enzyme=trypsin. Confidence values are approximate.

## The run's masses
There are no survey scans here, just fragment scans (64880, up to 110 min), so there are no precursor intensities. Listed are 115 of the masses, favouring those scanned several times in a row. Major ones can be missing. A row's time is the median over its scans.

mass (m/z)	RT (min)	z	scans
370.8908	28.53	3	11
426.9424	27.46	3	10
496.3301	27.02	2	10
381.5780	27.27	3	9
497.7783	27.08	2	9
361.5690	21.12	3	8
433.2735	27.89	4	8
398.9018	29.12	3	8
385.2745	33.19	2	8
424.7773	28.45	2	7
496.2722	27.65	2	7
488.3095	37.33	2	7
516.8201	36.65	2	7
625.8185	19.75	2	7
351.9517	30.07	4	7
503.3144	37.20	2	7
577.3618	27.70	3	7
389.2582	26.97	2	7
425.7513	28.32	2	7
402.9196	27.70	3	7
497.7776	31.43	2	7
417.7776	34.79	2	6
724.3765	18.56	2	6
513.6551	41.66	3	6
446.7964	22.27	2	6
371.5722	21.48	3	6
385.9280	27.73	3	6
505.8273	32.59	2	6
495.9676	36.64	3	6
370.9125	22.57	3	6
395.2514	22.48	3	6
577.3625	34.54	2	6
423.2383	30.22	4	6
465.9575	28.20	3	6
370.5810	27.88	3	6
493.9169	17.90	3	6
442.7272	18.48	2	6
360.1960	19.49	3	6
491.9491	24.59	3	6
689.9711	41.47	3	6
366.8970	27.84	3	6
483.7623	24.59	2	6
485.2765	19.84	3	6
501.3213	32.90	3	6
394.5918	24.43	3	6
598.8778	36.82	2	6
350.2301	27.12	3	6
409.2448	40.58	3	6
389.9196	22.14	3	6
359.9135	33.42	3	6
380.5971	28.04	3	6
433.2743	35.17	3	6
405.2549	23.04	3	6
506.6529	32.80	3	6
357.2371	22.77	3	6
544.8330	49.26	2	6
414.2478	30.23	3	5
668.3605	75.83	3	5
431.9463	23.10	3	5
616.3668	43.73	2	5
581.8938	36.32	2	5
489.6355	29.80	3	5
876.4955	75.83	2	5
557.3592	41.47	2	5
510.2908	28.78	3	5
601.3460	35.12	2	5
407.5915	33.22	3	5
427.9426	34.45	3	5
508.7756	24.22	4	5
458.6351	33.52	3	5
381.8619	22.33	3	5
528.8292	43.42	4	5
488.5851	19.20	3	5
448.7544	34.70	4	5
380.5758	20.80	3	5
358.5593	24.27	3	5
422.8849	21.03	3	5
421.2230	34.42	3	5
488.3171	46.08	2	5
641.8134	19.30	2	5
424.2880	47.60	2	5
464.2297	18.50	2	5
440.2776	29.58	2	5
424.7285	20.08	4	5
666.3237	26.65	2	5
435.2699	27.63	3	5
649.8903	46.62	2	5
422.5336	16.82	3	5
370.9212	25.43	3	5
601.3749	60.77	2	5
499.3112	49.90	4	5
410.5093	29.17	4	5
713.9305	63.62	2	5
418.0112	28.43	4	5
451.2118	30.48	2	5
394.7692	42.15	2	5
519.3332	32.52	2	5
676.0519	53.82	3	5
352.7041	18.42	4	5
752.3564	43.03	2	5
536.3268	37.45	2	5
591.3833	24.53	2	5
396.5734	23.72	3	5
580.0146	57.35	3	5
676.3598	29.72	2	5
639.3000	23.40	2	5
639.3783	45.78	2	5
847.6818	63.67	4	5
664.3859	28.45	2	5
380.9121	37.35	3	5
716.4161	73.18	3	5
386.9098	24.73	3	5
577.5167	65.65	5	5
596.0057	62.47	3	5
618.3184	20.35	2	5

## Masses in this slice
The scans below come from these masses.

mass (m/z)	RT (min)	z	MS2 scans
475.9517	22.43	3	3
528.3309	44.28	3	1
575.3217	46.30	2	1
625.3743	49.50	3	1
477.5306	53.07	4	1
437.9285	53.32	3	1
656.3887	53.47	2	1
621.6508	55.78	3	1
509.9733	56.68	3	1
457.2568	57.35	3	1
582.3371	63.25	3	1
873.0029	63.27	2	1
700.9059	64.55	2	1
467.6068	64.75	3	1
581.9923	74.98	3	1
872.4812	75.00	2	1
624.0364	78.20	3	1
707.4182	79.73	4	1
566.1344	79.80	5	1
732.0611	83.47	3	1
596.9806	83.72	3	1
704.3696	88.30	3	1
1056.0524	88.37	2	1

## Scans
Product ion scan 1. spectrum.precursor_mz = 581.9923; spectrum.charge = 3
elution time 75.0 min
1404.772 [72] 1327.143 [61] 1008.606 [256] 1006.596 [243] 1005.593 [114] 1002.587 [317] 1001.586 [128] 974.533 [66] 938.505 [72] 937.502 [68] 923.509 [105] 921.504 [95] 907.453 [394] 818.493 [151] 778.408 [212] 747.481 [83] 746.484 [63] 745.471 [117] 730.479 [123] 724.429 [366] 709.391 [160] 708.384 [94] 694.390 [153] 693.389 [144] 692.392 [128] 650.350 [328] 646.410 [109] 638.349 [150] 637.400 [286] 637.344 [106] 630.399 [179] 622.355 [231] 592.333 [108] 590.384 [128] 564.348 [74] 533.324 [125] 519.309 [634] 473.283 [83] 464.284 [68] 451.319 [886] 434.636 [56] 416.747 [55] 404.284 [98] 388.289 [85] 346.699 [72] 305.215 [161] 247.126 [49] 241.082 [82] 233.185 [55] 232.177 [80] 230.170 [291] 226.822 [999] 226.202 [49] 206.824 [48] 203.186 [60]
Annotated peaks: 305.215: intact tag, 404.284: b1, 451.319: y1, 519.309: b2, 622.355: a3, 637.400: y2, 650.350: b3, 724.429: y3, 778.408: b4, 907.453: b5
Ranking: {"(+304.21)-VDMQEISWK(+304.21)": "confident"}

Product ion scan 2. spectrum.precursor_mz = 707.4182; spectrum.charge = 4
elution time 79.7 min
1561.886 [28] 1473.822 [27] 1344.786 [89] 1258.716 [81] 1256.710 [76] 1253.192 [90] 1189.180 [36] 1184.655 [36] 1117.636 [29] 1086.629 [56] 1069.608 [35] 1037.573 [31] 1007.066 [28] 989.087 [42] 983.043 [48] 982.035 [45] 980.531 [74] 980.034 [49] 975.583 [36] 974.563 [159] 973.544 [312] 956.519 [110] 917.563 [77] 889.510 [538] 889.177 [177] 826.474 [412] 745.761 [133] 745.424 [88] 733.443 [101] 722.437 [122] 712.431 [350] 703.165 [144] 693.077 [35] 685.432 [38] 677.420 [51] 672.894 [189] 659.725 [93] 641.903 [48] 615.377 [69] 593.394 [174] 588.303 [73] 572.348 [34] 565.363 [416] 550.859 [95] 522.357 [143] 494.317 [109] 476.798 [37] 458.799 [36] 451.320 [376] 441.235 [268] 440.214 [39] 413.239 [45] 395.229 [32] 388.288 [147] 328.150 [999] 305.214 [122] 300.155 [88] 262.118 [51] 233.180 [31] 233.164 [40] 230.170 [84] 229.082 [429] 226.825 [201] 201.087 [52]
Annotated peaks: 305.214: intact tag, 451.320: y1, 458.799: b5++, 494.317: b6++, 522.357: y2, 550.859: b7++, 572.348: b2-NH3, 593.394: y3, 615.377: b8++, 641.903: y6++, 659.725: b12+++, 672.894: b9++, 677.420: y7++, 685.432: b3-NH3, 703.165: parent-NH3++++, 722.437: y4, 745.424: b14+++, 745.761: b14+++ isotope, 989.087: b12++, 1117.636: b14++, 1344.786: b9, 1473.822: b10
Ranking: {"(+304.21)-RQLLTALEDEAK(+304.21)QEAAK(+304.21)": "confident"}

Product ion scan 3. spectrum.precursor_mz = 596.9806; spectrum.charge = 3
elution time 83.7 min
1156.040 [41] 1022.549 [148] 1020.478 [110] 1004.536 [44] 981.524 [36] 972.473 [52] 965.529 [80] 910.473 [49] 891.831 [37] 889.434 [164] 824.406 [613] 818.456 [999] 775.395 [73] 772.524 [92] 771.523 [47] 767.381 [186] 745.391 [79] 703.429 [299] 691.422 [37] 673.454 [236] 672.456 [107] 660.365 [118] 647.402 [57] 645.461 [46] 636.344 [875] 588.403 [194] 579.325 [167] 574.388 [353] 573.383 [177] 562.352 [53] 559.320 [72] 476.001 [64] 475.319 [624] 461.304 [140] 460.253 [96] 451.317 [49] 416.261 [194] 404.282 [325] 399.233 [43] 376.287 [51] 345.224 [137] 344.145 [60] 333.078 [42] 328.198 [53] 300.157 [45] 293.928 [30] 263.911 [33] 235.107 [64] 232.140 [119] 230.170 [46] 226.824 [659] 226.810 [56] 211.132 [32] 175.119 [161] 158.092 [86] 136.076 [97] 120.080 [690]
Annotated peaks: 120.080: immonium F, 136.076: immonium Y, 158.092: y1-NH3, 175.119: y1, 235.107: int. YA, 300.157: int. ALD, 328.198: y3-NH3, 344.145: int. LDD, 345.224: y3, 376.287: a1, 399.233: y4-NH3, 404.282: b1, 416.261: y4, 475.319: b2, 579.325: y5, 588.403: b3, 636.344: y6, 703.429: b4, 767.381: y7, 818.456: b5, 824.406: y8, 965.529: b6, 1004.536: b7-H2O, 1022.549: b7
Ranking: {"(+304.21)-VALDDFGMGYAGLR": "confident"}

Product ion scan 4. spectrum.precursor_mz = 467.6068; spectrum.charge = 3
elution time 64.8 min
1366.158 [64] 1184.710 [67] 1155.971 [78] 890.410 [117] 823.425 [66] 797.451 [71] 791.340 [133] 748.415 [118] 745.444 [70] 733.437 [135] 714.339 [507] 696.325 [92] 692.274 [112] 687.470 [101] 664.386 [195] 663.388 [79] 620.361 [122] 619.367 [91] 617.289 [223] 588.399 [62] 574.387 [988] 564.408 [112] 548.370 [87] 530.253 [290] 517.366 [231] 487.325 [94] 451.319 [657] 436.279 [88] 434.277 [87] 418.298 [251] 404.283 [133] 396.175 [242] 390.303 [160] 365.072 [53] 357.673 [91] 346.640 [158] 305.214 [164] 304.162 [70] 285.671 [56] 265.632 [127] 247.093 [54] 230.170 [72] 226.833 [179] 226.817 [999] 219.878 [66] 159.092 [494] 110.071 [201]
Annotated peaks: 265.632: y4++, 304.162: y2, 305.214: intact tag, 357.673: y6++, 390.303: a1, 418.298: b1, 517.366: b2, 530.253: y4, 574.387: b3, 617.289: y5, 687.470: b4, 696.325: y6-H2O, 714.339: y6
Ranking: {"(+304.21)-LVGIPSPEER": "confident"}

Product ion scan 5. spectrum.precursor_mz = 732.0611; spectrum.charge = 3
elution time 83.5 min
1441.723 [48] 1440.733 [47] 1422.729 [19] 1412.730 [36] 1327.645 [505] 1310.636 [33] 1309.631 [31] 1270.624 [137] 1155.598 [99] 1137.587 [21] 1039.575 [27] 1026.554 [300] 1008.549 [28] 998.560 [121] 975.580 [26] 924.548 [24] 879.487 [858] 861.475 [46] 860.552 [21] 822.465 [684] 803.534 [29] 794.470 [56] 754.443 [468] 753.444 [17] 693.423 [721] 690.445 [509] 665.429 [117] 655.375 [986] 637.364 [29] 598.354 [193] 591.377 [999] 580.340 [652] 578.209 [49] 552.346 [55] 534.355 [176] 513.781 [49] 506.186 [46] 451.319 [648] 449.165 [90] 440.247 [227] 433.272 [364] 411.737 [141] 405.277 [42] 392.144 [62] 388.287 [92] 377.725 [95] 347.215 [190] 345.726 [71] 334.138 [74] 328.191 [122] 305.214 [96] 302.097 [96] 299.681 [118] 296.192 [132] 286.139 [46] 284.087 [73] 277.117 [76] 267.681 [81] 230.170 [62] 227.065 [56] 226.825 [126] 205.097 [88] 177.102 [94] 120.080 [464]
Annotated peaks: 120.080: immonium F, 177.102: int. GF-CO, 205.097: int. GF, 267.681: y2-CH4SO++, 277.117: int. FE, 284.087: int. EDG-H2O, 286.139: int. DGI, 296.192: y3-CH4SO++, 299.681: y2++, 302.097: int. EDG, 305.214: intact tag, 328.191: y3++, 334.138: int. EGF, 345.726: y4-CH4SO++, 377.725: y4++, 392.144: int. FED, 405.277: a1, 433.272: b1, 449.165: int. GFED, 451.319: y1, 534.355: y2-CH4SO, 552.346: a2, 580.340: b2, 591.377: y3-CH4SO, 598.354: y2, 637.364: y3-H2O, 655.375: y3, 665.429: a3, 690.445: y4-CH4SO, 693.423: b3, 754.443: y4, 794.470: a4, 803.534: y5-CH4SO, 822.465: b4, 860.552: y6-CH4SO, 861.475: b5-H2O, 879.487: b5, 924.548: y6, 975.580: y7-CH4SO, 998.560: a6, 1008.549: b6-H2O, 1026.554: b6, 1039.575: y7, 1137.587: b7-H2O, 1155.598: b7, 1270.624: b8, 1309.631: b9-H2O, 1310.636: b9-H2O isotope, 1327.645: b9, 1412.730: a10, 1422.729: b10-H2O, 1440.733: b10
Ranking: {"(+304.21)-QFIEGFEDGIVGM(+15.99)K(+304.21)": "confident"}

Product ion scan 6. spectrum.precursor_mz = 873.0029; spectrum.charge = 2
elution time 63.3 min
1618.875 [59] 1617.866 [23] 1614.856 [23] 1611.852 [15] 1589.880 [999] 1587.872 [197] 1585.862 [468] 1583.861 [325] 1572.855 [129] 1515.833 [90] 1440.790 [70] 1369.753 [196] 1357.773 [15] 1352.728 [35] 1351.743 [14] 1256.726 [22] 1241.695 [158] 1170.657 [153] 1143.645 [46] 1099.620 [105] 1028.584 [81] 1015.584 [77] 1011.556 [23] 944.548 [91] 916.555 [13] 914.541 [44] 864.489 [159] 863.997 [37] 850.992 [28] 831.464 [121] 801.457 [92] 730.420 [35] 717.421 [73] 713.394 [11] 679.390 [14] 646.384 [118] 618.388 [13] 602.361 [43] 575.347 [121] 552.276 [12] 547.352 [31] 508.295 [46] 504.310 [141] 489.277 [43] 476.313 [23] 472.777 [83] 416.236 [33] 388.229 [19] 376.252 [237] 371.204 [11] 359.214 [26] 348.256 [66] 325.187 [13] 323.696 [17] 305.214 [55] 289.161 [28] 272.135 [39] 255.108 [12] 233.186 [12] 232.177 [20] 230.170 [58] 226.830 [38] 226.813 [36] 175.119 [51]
Annotated peaks: 175.119: y1, 272.135: y2-NH3, 289.161: y2, 305.214: intact tag, 348.256: a1, 371.204: y3-NH3, 376.252: b1, 388.229: y3, 476.313: a2, 489.277: y4, 504.310: b2, 547.352: a3, 575.347: b3, 602.361: y5, 618.388: a4, 646.384: b4, 713.394: y6-NH3, 717.421: b5, 730.420: y6, 801.457: y7, 831.464: b6, 863.997: parent-H2O++, 864.489: parent-NH3++, 914.541: y8, 916.555: a7, 944.548: b7, 1011.556: y9-NH3, 1015.584: b8, 1028.584: y9, 1099.620: y10, 1143.645: b9, 1170.657: y11, 1241.695: y12, 1256.726: b10, 1351.743: y13-H2O, 1352.728: y13-NH3, 1357.773: b11, 1369.753: y13
Ranking: {"(+304.21)-AQAAANIAQLTVNR": "confident"}

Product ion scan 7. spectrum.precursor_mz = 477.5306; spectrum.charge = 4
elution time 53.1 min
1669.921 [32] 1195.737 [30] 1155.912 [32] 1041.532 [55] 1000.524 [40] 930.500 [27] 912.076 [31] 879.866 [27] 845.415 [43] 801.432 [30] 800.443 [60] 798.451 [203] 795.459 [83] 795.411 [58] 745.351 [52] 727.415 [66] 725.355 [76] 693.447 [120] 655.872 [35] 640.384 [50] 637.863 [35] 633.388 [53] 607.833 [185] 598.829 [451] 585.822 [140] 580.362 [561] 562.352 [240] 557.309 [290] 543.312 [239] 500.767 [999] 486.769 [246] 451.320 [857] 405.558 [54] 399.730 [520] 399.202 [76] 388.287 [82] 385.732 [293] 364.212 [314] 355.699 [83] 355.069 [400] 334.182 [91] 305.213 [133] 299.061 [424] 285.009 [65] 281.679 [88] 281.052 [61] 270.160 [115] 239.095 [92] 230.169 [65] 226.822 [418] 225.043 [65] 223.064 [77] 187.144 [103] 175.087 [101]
Annotated peaks: 281.679: y2-H2O++, 305.213: intact tag, 334.182: b5+++, 355.699: b3-NH3++, 364.212: b3++, 399.730: b4++, 405.558: b7+++, 451.320: y1, 500.767: b5++, 557.309: b6++, 562.352: y2-H2O, 580.362: y2, 598.829: b7-H2O++, 607.833: b7++, 693.447: y3, 727.415: b3, 798.451: b4, 1000.524: b5
Ranking: {"(+304.21)-RHEAW(+15.99)ITLEK(+304.21)": "fairly confident"}

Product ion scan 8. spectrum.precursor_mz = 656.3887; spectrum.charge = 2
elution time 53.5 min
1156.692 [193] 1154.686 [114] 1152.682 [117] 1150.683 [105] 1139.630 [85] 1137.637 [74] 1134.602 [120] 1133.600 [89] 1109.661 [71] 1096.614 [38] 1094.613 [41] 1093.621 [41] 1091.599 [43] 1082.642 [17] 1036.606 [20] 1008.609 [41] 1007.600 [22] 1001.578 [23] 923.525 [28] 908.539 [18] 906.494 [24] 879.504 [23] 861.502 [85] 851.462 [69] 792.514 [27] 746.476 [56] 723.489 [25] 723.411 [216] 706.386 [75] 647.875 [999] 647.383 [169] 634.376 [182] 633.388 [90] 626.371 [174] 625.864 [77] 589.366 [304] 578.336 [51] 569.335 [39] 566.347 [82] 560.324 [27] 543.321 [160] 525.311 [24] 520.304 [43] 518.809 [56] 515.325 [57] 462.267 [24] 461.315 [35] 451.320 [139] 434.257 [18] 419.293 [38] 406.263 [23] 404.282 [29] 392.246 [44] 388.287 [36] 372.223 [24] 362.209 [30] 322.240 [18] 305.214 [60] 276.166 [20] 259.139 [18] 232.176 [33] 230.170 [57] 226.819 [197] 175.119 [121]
Annotated peaks: 175.119: y1, 259.139: y2-NH3, 276.166: y2, 305.214: intact tag, 372.223: y3-NH3, 461.315: b1, 462.267: b5++, 518.809: b6++, 560.324: b7-H2O++, 569.335: b7++, 589.366: y5, 647.383: parent-H2O++, 647.875: parent-NH3++, 706.386: b3-NH3, 723.411: b3, 851.462: y7, 906.494: b5-NH3, 923.525: b5, 1008.609: a6, 1036.606: b6
Ranking: {"(+304.21)-RFDVTLTR": "confident"}

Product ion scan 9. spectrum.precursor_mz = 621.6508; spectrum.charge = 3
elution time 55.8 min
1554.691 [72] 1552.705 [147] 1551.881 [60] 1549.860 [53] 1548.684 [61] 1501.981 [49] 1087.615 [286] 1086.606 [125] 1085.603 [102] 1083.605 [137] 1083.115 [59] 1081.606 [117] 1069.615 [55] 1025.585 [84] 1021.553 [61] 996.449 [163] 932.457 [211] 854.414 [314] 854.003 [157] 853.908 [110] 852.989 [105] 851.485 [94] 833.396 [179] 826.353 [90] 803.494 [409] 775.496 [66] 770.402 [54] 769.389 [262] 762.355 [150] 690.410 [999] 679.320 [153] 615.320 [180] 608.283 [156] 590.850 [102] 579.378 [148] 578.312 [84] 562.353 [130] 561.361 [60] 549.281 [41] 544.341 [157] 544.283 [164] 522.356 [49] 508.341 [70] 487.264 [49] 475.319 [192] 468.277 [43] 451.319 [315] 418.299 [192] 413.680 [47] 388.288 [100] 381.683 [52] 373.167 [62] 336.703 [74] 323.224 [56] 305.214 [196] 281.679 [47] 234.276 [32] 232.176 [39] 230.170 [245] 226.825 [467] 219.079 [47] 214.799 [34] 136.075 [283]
Annotated peaks: 136.075: immonium Y, 305.214: intact tag, 381.683: y7-CH4SO++, 413.680: y7++, 418.299: b1, 475.319: b2, 487.264: y4-CH4SO, 544.283: y5-CH4SO, 544.341: b3-H2O, 562.353: b3, 608.283: y5, 615.320: y6-CH4SO, 679.320: y6, 690.410: b4, 762.355: y7-CH4SO, 775.496: a5, 803.494: b5, 826.353: y7, 833.396: y8-CH4SO
Ranking: {"(+304.21)-LGSQIYAM(+15.99)AGM(+15.99)QTR": "confident"}

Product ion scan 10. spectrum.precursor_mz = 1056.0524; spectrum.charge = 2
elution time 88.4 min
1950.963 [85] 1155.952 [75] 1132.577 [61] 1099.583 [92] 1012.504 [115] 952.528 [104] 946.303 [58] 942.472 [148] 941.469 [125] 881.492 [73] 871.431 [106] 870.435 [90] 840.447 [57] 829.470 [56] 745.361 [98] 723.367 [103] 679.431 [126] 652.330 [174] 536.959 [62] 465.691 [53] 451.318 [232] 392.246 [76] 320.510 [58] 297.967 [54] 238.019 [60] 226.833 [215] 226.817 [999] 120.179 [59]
Annotated peaks: 392.246: b1, 451.318: y1, 652.330: b3, 679.431: y3, 723.367: b4, 870.435: b5, 881.492: y5, 941.469: b6, 942.472: b6 isotope, 952.528: y6, 1012.504: b7
Ranking: {"(+304.21)-SMEAFAAFASDLDK(+304.21)": "confident"}

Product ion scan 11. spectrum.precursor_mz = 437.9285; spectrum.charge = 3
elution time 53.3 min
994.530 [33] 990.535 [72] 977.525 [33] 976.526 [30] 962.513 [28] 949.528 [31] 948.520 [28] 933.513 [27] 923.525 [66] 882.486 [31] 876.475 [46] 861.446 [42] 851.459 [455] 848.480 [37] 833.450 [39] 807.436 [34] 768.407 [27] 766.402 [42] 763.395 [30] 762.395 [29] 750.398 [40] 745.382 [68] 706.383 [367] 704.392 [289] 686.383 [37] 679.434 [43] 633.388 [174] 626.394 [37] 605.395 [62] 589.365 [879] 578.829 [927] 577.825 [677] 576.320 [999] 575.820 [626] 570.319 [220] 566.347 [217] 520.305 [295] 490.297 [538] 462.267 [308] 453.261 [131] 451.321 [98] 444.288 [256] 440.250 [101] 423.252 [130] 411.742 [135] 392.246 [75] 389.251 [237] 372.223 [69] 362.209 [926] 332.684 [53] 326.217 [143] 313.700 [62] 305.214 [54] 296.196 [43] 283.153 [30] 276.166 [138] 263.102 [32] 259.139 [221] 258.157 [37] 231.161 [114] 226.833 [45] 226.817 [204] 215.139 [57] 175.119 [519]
Same neutral mass as scan 8, in a different charge state and at about the same time. Shared peaks include scan 8's b5, b5++, y1, y2, y5 and y7.
Annotated peaks: 175.119: y1, 215.139: int. TL, 231.161: b1++, 258.157: y2-H2O, 259.139: y2-NH3, 263.102: int. FD, 276.166: y2, 305.214: intact tag, 362.209: b3++, 372.223: y3-NH3, 389.251: y3, 411.742: b4++, 453.261: b5-H2O++, 462.267: b5++, 490.297: y4, 589.365: y5, 686.383: y6-H2O, 704.392: y6, 706.383: b3-NH3, 833.450: y7-H2O, 851.459: y7, 923.525: b5
Ranking: {"(+304.21)-RFDVTLTR": "confident"}

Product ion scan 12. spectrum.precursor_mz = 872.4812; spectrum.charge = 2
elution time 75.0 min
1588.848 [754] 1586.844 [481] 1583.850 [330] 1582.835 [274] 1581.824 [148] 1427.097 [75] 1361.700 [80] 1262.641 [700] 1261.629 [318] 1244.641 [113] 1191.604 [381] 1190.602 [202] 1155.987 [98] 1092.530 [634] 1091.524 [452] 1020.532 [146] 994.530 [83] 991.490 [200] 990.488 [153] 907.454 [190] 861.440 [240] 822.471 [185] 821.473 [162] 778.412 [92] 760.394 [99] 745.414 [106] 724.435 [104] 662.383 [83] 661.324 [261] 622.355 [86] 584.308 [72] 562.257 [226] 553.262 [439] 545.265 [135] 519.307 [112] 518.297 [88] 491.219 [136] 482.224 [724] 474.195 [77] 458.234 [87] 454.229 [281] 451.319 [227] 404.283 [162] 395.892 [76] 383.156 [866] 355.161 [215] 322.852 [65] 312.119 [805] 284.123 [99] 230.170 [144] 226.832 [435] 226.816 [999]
Same neutral mass as scan 1, at another charge and at about the same time. The peaks in common include that scan's b1, b2, b4, b5, y1 and y3.
Annotated peaks: 404.283: b1, 451.319: y1, 519.307: b2, 622.355: a3, 724.435: y3, 760.394: b4-H2O, 778.412: b4, 907.454: b5, 1020.532: b6
Ranking: {"(+304.21)-VDMQEISWK(+304.21)": "leaning"}

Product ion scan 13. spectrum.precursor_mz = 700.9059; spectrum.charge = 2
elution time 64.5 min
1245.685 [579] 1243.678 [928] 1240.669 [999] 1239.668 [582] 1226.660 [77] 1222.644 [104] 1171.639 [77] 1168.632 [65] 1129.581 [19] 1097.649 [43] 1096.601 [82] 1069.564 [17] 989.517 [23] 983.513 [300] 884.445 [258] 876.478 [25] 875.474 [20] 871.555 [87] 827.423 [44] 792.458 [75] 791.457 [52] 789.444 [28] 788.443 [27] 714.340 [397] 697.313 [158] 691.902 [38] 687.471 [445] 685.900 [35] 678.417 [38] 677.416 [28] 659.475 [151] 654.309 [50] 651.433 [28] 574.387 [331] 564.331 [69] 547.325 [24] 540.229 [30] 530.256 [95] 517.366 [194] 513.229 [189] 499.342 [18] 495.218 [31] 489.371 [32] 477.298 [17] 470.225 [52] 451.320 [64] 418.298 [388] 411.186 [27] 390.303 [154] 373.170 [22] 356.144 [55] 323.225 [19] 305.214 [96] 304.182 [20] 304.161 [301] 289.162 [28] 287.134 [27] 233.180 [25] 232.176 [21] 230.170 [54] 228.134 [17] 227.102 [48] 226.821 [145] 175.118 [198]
The same neutral mass as scan 4, at another charge and at about the same time. Shared peaks include scan 4's b1, b2, b3, b4, y2, y4 and y6.
Annotated peaks: 175.118: y1, 227.102: int. PE, 287.134: y2-NH3, 304.161: y2, 305.214: intact tag, 356.144: int. PEE, 390.303: a1, 411.186: int. PSPE, 418.298: b1, 489.371: a2, 513.229: y4-NH3, 517.366: b2, 530.256: y4, 540.229: int. PSPEE, 574.387: b3, 659.475: a4, 687.471: b4, 691.902: parent-H2O++, 697.313: y6-NH3, 714.340: y6, 827.423: y7, 871.555: b6, 884.445: y8, 983.513: y9, 1097.649: b8
Ranking: {"(+304.21)-LVGIPSPEER": "confident"}
Further peaks fit a co-eluting peptide: (+304.21)-TASINLGM(+15.99)NSSALNIGGR, 3+, precursor 699.37. Ions: 289.162: y3, 477.298: b2, 564.331: b3, 677.416: b4, 791.457: b5, 1222.644: b9

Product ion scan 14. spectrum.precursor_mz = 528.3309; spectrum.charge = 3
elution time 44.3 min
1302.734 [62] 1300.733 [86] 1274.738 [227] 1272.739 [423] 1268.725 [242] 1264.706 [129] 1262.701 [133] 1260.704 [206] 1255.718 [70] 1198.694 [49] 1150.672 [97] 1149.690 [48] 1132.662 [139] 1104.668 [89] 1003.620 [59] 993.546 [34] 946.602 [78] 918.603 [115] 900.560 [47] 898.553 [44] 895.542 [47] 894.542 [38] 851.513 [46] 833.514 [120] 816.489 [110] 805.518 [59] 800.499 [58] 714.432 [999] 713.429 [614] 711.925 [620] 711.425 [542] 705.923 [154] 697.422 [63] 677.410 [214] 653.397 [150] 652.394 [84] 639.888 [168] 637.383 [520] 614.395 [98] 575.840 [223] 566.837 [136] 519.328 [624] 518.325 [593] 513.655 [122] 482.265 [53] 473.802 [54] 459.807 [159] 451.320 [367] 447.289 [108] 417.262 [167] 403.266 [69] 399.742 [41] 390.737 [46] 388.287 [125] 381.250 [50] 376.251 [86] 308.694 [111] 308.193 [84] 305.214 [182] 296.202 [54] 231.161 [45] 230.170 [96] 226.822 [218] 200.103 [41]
Annotated peaks: 231.161: b1++, 305.214: intact tag, 417.262: b5++, 451.320: y1, 473.802: b6++, 566.837: b8++, 614.395: b3-NH3, 637.383: y3, 805.518: a5, 816.489: b5-NH3, 833.514: b5, 851.513: y5, 918.603: a6, 946.602: b6, 1003.620: b7, 1104.668: a8, 1132.662: b8
Ranking: {"(+304.21)-RVATTIGEK(+304.21)": "confident"}

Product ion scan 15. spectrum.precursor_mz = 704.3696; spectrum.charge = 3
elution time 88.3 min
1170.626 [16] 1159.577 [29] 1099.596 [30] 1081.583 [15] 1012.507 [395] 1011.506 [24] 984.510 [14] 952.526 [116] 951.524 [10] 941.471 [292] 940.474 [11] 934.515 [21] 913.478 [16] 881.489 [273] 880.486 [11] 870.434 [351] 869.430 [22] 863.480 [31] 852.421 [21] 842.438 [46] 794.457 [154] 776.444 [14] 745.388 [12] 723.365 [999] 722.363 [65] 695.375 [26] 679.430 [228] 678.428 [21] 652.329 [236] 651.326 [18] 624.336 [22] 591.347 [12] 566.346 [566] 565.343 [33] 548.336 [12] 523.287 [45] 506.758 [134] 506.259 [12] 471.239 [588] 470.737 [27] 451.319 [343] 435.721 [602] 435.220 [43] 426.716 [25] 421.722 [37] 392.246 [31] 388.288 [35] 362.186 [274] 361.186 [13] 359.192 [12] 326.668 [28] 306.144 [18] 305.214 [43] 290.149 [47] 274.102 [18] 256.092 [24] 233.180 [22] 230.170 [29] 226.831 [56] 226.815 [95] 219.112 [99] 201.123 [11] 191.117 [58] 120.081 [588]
Same neutral mass as scan 10, in a different charge state and at about the same time. The peaks in common include that scan's b4, b5, b6, b7, y1, y3, y5 and y6.
Annotated peaks: 120.081: immonium F, 191.117: int. AF-CO, 219.112: int. AF, 256.092: int. ASD-H2O, 274.102: int. ASD, 290.149: int. AFA, 305.214: intact tag, 306.144: int. FAS, 361.186: int. AFAA, 392.246: b1, 451.319: y1, 523.287: b2, 548.336: y2-H2O, 566.346: y2, 624.336: a3, 652.329: b3, 679.430: y3, 695.375: a4, 723.365: b4, 776.444: y4-H2O, 794.457: y4, 842.438: a5, 852.421: b5-H2O, 863.480: y5-H2O, 870.434: b5, 881.489: y5, 913.478: a6, 934.515: y6-H2O, 941.471: b6, 952.526: y6, 984.510: a7, 1012.507: b7, 1081.583: y7-H2O, 1099.596: y7, 1159.577: b8, 1170.626: y8
Ranking: {"(+304.21)-SMEAFAAFASDLDK(+304.21)": "confident"}

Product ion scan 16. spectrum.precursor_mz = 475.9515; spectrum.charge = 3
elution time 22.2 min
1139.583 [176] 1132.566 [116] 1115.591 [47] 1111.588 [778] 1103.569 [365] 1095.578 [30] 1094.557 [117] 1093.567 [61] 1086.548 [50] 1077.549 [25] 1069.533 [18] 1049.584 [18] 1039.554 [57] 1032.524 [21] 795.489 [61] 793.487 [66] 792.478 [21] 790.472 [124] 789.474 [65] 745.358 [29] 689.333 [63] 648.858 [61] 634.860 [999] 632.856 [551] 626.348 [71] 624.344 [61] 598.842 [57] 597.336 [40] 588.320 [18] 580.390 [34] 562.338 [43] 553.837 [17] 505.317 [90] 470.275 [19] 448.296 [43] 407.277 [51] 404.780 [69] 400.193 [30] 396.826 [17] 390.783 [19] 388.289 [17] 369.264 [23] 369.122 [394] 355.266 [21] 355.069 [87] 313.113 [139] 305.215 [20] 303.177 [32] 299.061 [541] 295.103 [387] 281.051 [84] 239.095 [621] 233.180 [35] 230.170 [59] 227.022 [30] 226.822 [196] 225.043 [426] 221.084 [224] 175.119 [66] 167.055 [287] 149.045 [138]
Annotated peaks: 175.119: y1, 303.177: y2, 305.215: intact tag, 369.264: b1++, 400.193: y3-NH3, 404.780: b2++, 448.296: b3++, 470.275: parent-NH3+++, 505.317: b4++, 562.338: b5++, 689.333: y6
Ranking: {"(+304.21)-K(+304.21)ASNNQR": "fairly confident"}

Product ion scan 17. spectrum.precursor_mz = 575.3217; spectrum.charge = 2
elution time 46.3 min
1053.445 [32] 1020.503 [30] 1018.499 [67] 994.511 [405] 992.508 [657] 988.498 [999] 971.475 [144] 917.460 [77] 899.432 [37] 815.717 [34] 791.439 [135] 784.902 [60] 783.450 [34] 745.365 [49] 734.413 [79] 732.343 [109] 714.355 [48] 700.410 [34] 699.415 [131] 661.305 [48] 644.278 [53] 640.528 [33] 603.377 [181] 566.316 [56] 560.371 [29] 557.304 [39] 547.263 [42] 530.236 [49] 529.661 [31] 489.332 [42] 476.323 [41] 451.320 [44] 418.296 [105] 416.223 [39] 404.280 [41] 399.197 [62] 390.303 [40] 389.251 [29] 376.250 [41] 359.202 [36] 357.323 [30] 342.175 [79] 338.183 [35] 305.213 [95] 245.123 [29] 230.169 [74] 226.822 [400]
Annotated peaks: 245.123: y2-NH3, 305.213: intact tag, 342.175: y3-NH3, 359.202: y3, 390.303: a1, 399.197: y4-NH3, 416.223: y4, 418.296: b1, 489.332: b2, 530.236: y5-NH3, 547.263: y5, 566.316: parent-H2O++, 603.377: b3, 644.278: y6-NH3, 661.305: y6, 732.343: y7, 734.413: b4, 791.439: b5
Ranking: {"(+304.21)-LANMGPSR": "confident"}

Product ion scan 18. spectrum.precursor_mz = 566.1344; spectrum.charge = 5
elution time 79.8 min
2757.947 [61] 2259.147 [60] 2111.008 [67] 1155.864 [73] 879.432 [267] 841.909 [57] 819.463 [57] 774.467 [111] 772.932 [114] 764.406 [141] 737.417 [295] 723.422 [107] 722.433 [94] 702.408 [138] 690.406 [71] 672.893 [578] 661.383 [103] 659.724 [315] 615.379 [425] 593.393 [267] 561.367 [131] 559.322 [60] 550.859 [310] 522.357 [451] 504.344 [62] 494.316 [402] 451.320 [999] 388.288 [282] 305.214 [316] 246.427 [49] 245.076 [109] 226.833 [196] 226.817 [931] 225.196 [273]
Same neutral mass as scan 2, at another charge and at about the same time. Shared peaks include that scan's b7++, b8++, b9++, b12+++, y1, y2, y3 and y4.
Annotated peaks: 245.076: int. ED, 305.214: intact tag, 451.320: y1, 494.316: b6++, 504.344: y2-H2O, 522.357: y2, 550.859: b7++, 561.367: int. K(+304.21)Q, 593.393: y3, 615.379: b8++, 659.724: b12+++, 672.893: b9++, 690.406: int. K(+304.21)QE, 702.408: b13+++, 722.433: y4, 737.417: b10++, 772.932: b11++
Ranking: {"(+304.21)-RQLLTALEDEAK(+304.21)QEAAK(+304.21)": "confident"}

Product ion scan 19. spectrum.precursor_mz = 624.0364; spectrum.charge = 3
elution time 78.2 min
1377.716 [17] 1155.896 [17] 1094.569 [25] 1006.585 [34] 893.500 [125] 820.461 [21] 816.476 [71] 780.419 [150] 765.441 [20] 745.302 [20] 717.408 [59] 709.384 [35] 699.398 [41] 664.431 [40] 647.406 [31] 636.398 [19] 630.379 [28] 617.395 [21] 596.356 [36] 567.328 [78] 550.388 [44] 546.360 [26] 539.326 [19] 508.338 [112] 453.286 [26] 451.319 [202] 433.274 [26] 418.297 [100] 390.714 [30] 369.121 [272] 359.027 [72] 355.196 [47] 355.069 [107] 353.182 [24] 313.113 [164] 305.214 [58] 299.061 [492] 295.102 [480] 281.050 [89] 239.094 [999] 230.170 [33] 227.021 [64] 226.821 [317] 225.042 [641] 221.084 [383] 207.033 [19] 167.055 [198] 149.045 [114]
Annotated peaks: 305.214: intact tag, 433.274: b1, 451.319: y1, 508.338: y2, 636.398: y3, 709.384: b3, 765.441: y4, 780.419: b4, 893.500: b5, 1006.585: b6
Ranking: {"(+304.21)-QFEALLVEQGK(+304.21)": "fairly confident"}

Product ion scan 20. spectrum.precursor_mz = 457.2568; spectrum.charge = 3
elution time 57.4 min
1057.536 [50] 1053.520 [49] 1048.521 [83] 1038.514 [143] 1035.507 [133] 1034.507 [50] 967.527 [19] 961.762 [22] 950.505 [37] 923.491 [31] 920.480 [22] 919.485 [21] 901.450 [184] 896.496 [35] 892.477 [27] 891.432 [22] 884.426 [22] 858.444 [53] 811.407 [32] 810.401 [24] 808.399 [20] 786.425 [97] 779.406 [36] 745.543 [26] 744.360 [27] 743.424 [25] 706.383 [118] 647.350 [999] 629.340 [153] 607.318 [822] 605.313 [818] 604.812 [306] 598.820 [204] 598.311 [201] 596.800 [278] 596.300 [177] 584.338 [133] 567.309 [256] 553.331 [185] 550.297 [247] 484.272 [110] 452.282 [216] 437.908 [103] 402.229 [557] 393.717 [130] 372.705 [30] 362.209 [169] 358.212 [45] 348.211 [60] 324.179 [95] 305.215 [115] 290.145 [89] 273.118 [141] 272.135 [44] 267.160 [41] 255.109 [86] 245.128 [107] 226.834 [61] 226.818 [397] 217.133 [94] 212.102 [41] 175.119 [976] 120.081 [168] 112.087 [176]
Annotated peaks: 112.087: immonium R-NH3, 120.081: immonium F, 175.119: y1, 217.133: int. PF-CO, 245.128: int. PF, 272.135: y2-H2O, 273.118: y2-NH3, 290.145: y2, 305.215: intact tag, 324.179: y5++, 358.212: int. PFI, 362.209: b3++, 393.717: y6-NH3++, 402.229: y6++, 452.282: b1, 484.272: b5++, 550.297: y4, 567.309: b2, 629.340: y5-H2O, 647.350: y5, 706.383: b3-NH3, 786.425: y6-NH3, 901.450: y7-NH3, 950.505: b5-NH3, 967.527: b5
Ranking: {"(+304.21)-FDRPFIDR": "confident"}

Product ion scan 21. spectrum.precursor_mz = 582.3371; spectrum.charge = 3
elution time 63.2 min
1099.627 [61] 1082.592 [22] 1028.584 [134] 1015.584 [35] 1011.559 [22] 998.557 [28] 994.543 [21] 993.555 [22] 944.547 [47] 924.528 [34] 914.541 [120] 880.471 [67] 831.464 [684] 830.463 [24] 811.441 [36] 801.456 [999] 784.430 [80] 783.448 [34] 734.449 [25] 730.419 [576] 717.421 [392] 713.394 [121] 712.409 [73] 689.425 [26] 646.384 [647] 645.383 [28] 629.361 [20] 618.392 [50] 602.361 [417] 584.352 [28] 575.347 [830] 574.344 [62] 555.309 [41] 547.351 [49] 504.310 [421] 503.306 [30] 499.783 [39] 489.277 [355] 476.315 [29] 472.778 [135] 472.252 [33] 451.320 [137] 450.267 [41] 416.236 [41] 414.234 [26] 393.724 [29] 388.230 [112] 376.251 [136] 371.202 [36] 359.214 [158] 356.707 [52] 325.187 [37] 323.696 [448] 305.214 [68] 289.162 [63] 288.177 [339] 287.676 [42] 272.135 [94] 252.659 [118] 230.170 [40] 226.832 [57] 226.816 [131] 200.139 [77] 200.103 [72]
Same neutral mass as scan 6, at another charge and at about the same time. The peaks in common include that scan's y3, y4, y5, y6, y7, y8, y9 and y10.
Annotated peaks: 200.103: int. QA, 272.135: y2-NH3, 289.162: y2, 305.214: intact tag, 356.707: y6-H2O++, 371.202: y3-NH3, 376.251: b1, 388.230: y3, 414.234: int. AQLT, 472.252: y4-NH3, 476.315: a2, 489.277: y4, 504.310: b2, 547.351: a3, 575.347: b3, 584.352: y5-H2O, 602.361: y5, 618.392: a4, 629.361: b4-NH3, 646.384: b4, 689.425: a5, 712.409: y6-H2O, 713.394: y6-NH3, 717.421: b5, 730.419: y6, 783.448: y7-H2O, 784.430: y7-NH3, 801.456: y7, 831.464: b6, 914.541: y8, 944.547: b7, 998.557: b8-NH3, 1011.559: y9-NH3, 1015.584: b8, 1028.584: y9, 1082.592: y10-NH3, 1099.627: y10
Ranking: {"(+304.21)-AQAAANIAQLTVNR": "confident"}

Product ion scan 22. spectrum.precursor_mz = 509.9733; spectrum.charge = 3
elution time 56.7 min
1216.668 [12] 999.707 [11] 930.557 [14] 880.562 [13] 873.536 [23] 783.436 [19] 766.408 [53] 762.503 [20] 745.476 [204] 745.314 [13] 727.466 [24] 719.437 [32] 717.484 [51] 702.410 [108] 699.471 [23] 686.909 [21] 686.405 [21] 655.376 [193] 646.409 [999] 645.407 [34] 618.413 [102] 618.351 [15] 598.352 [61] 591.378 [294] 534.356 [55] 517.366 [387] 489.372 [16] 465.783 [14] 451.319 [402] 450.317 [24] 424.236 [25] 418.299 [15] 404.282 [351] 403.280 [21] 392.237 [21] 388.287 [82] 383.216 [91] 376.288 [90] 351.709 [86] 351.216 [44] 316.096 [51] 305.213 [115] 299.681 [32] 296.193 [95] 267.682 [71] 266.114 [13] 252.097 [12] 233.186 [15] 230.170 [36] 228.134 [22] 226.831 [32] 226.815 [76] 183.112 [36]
Annotated peaks: 228.134: int. VQ, 267.682: y2-CH4SO++, 299.681: y2++, 305.213: intact tag, 376.288: a1, 404.282: b1, 451.319: y1, 489.372: a2, 517.366: b2, 534.356: y2-CH4SO, 591.378: y3-CH4SO, 598.352: y2, 618.413: a3, 646.409: b3, 655.376: y3, 717.484: a4, 719.437: y4-CH4SO, 727.466: b4-H2O, 745.476: b4, 766.408: y4-NH3, 783.436: y4, 873.536: b5, 930.557: b6
Ranking: {"(+304.21)-VLEVQGM(+15.99)K(+304.21)": "confident"}

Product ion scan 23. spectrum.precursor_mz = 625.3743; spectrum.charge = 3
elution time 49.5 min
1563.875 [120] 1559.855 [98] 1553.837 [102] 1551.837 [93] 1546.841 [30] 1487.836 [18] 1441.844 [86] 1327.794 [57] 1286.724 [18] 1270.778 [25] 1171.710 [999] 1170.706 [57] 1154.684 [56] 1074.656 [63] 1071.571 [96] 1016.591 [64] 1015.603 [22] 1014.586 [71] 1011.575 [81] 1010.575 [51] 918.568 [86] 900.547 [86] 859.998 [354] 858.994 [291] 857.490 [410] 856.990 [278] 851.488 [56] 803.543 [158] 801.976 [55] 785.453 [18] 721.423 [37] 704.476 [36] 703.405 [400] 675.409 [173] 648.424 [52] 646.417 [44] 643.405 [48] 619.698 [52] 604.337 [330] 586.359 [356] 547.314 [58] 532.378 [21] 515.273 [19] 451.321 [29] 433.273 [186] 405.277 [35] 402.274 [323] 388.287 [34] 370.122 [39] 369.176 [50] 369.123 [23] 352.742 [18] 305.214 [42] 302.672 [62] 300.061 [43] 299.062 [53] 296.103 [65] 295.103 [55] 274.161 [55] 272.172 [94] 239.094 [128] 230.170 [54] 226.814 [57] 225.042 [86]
Annotated peaks: 272.172: y2, 305.214: intact tag, 352.742: y3++, 369.176: int. PGVD, 402.274: y4++, 405.277: a1, 433.273: b1, 532.378: int. VK(+304.21), 547.314: b2, 586.359: y8++, 604.337: b3, 619.698: parent-NH3+++, 675.409: a4, 703.405: b4, 704.476: y3, 721.423: y11++, 801.976: b10++, 803.543: y4, 900.547: int. PGVDVK(+304.21), 918.568: y5, 1071.571: b8, 1074.656: y7, 1154.684: y8-NH3, 1171.710: y8, 1270.778: y9, 1327.794: y10, 1441.844: y11
Ranking: {"(+304.21)-QNGVPGVDVK(+304.21)PR": "confident"}

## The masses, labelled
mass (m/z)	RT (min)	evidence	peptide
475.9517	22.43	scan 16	(+304.21)-K(+304.21)ASNNQR
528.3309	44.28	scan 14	(+304.21)-RVATTIGEK(+304.21)
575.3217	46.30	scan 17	(+304.21)-LANMGPSR
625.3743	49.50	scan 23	(+304.21)-QNGVPGVDVK(+304.21)PR
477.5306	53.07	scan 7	(+304.21)-RHEAW(+15.99)ITLEK(+304.21)
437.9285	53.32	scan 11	(+304.21)-RFDVTLTR
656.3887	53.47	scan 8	(+304.21)-RFDVTLTR
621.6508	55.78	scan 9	(+304.21)-LGSQIYAM(+15.99)AGM(+15.99)QTR
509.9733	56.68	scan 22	(+304.21)-VLEVQGM(+15.99)K(+304.21)
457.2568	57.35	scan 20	(+304.21)-FDRPFIDR
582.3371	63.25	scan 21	(+304.21)-AQAAANIAQLTVNR
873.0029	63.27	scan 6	(+304.21)-AQAAANIAQLTVNR
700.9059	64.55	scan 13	(+304.21)-LVGIPSPEER
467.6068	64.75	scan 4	(+304.21)-LVGIPSPEER
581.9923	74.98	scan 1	(+304.21)-VDMQEISWK(+304.21)
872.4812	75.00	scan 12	(+304.21)-VDMQEISWK(+304.21) (uncertain)
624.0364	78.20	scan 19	(+304.21)-QFEALLVEQGK(+304.21)
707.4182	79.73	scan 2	(+304.21)-RQLLTALEDEAK(+304.21)QEAAK(+304.21)
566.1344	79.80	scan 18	(+304.21)-RQLLTALEDEAK(+304.21)QEAAK(+304.21)
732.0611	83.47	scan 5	(+304.21)-QFIEGFEDGIVGM(+15.99)K(+304.21)
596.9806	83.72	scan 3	(+304.21)-VALDDFGMGYAGLR
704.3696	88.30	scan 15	(+304.21)-SMEAFAAFASDLDK(+304.21)
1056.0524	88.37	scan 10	(+304.21)-SMEAFAAFASDLDK(+304.21)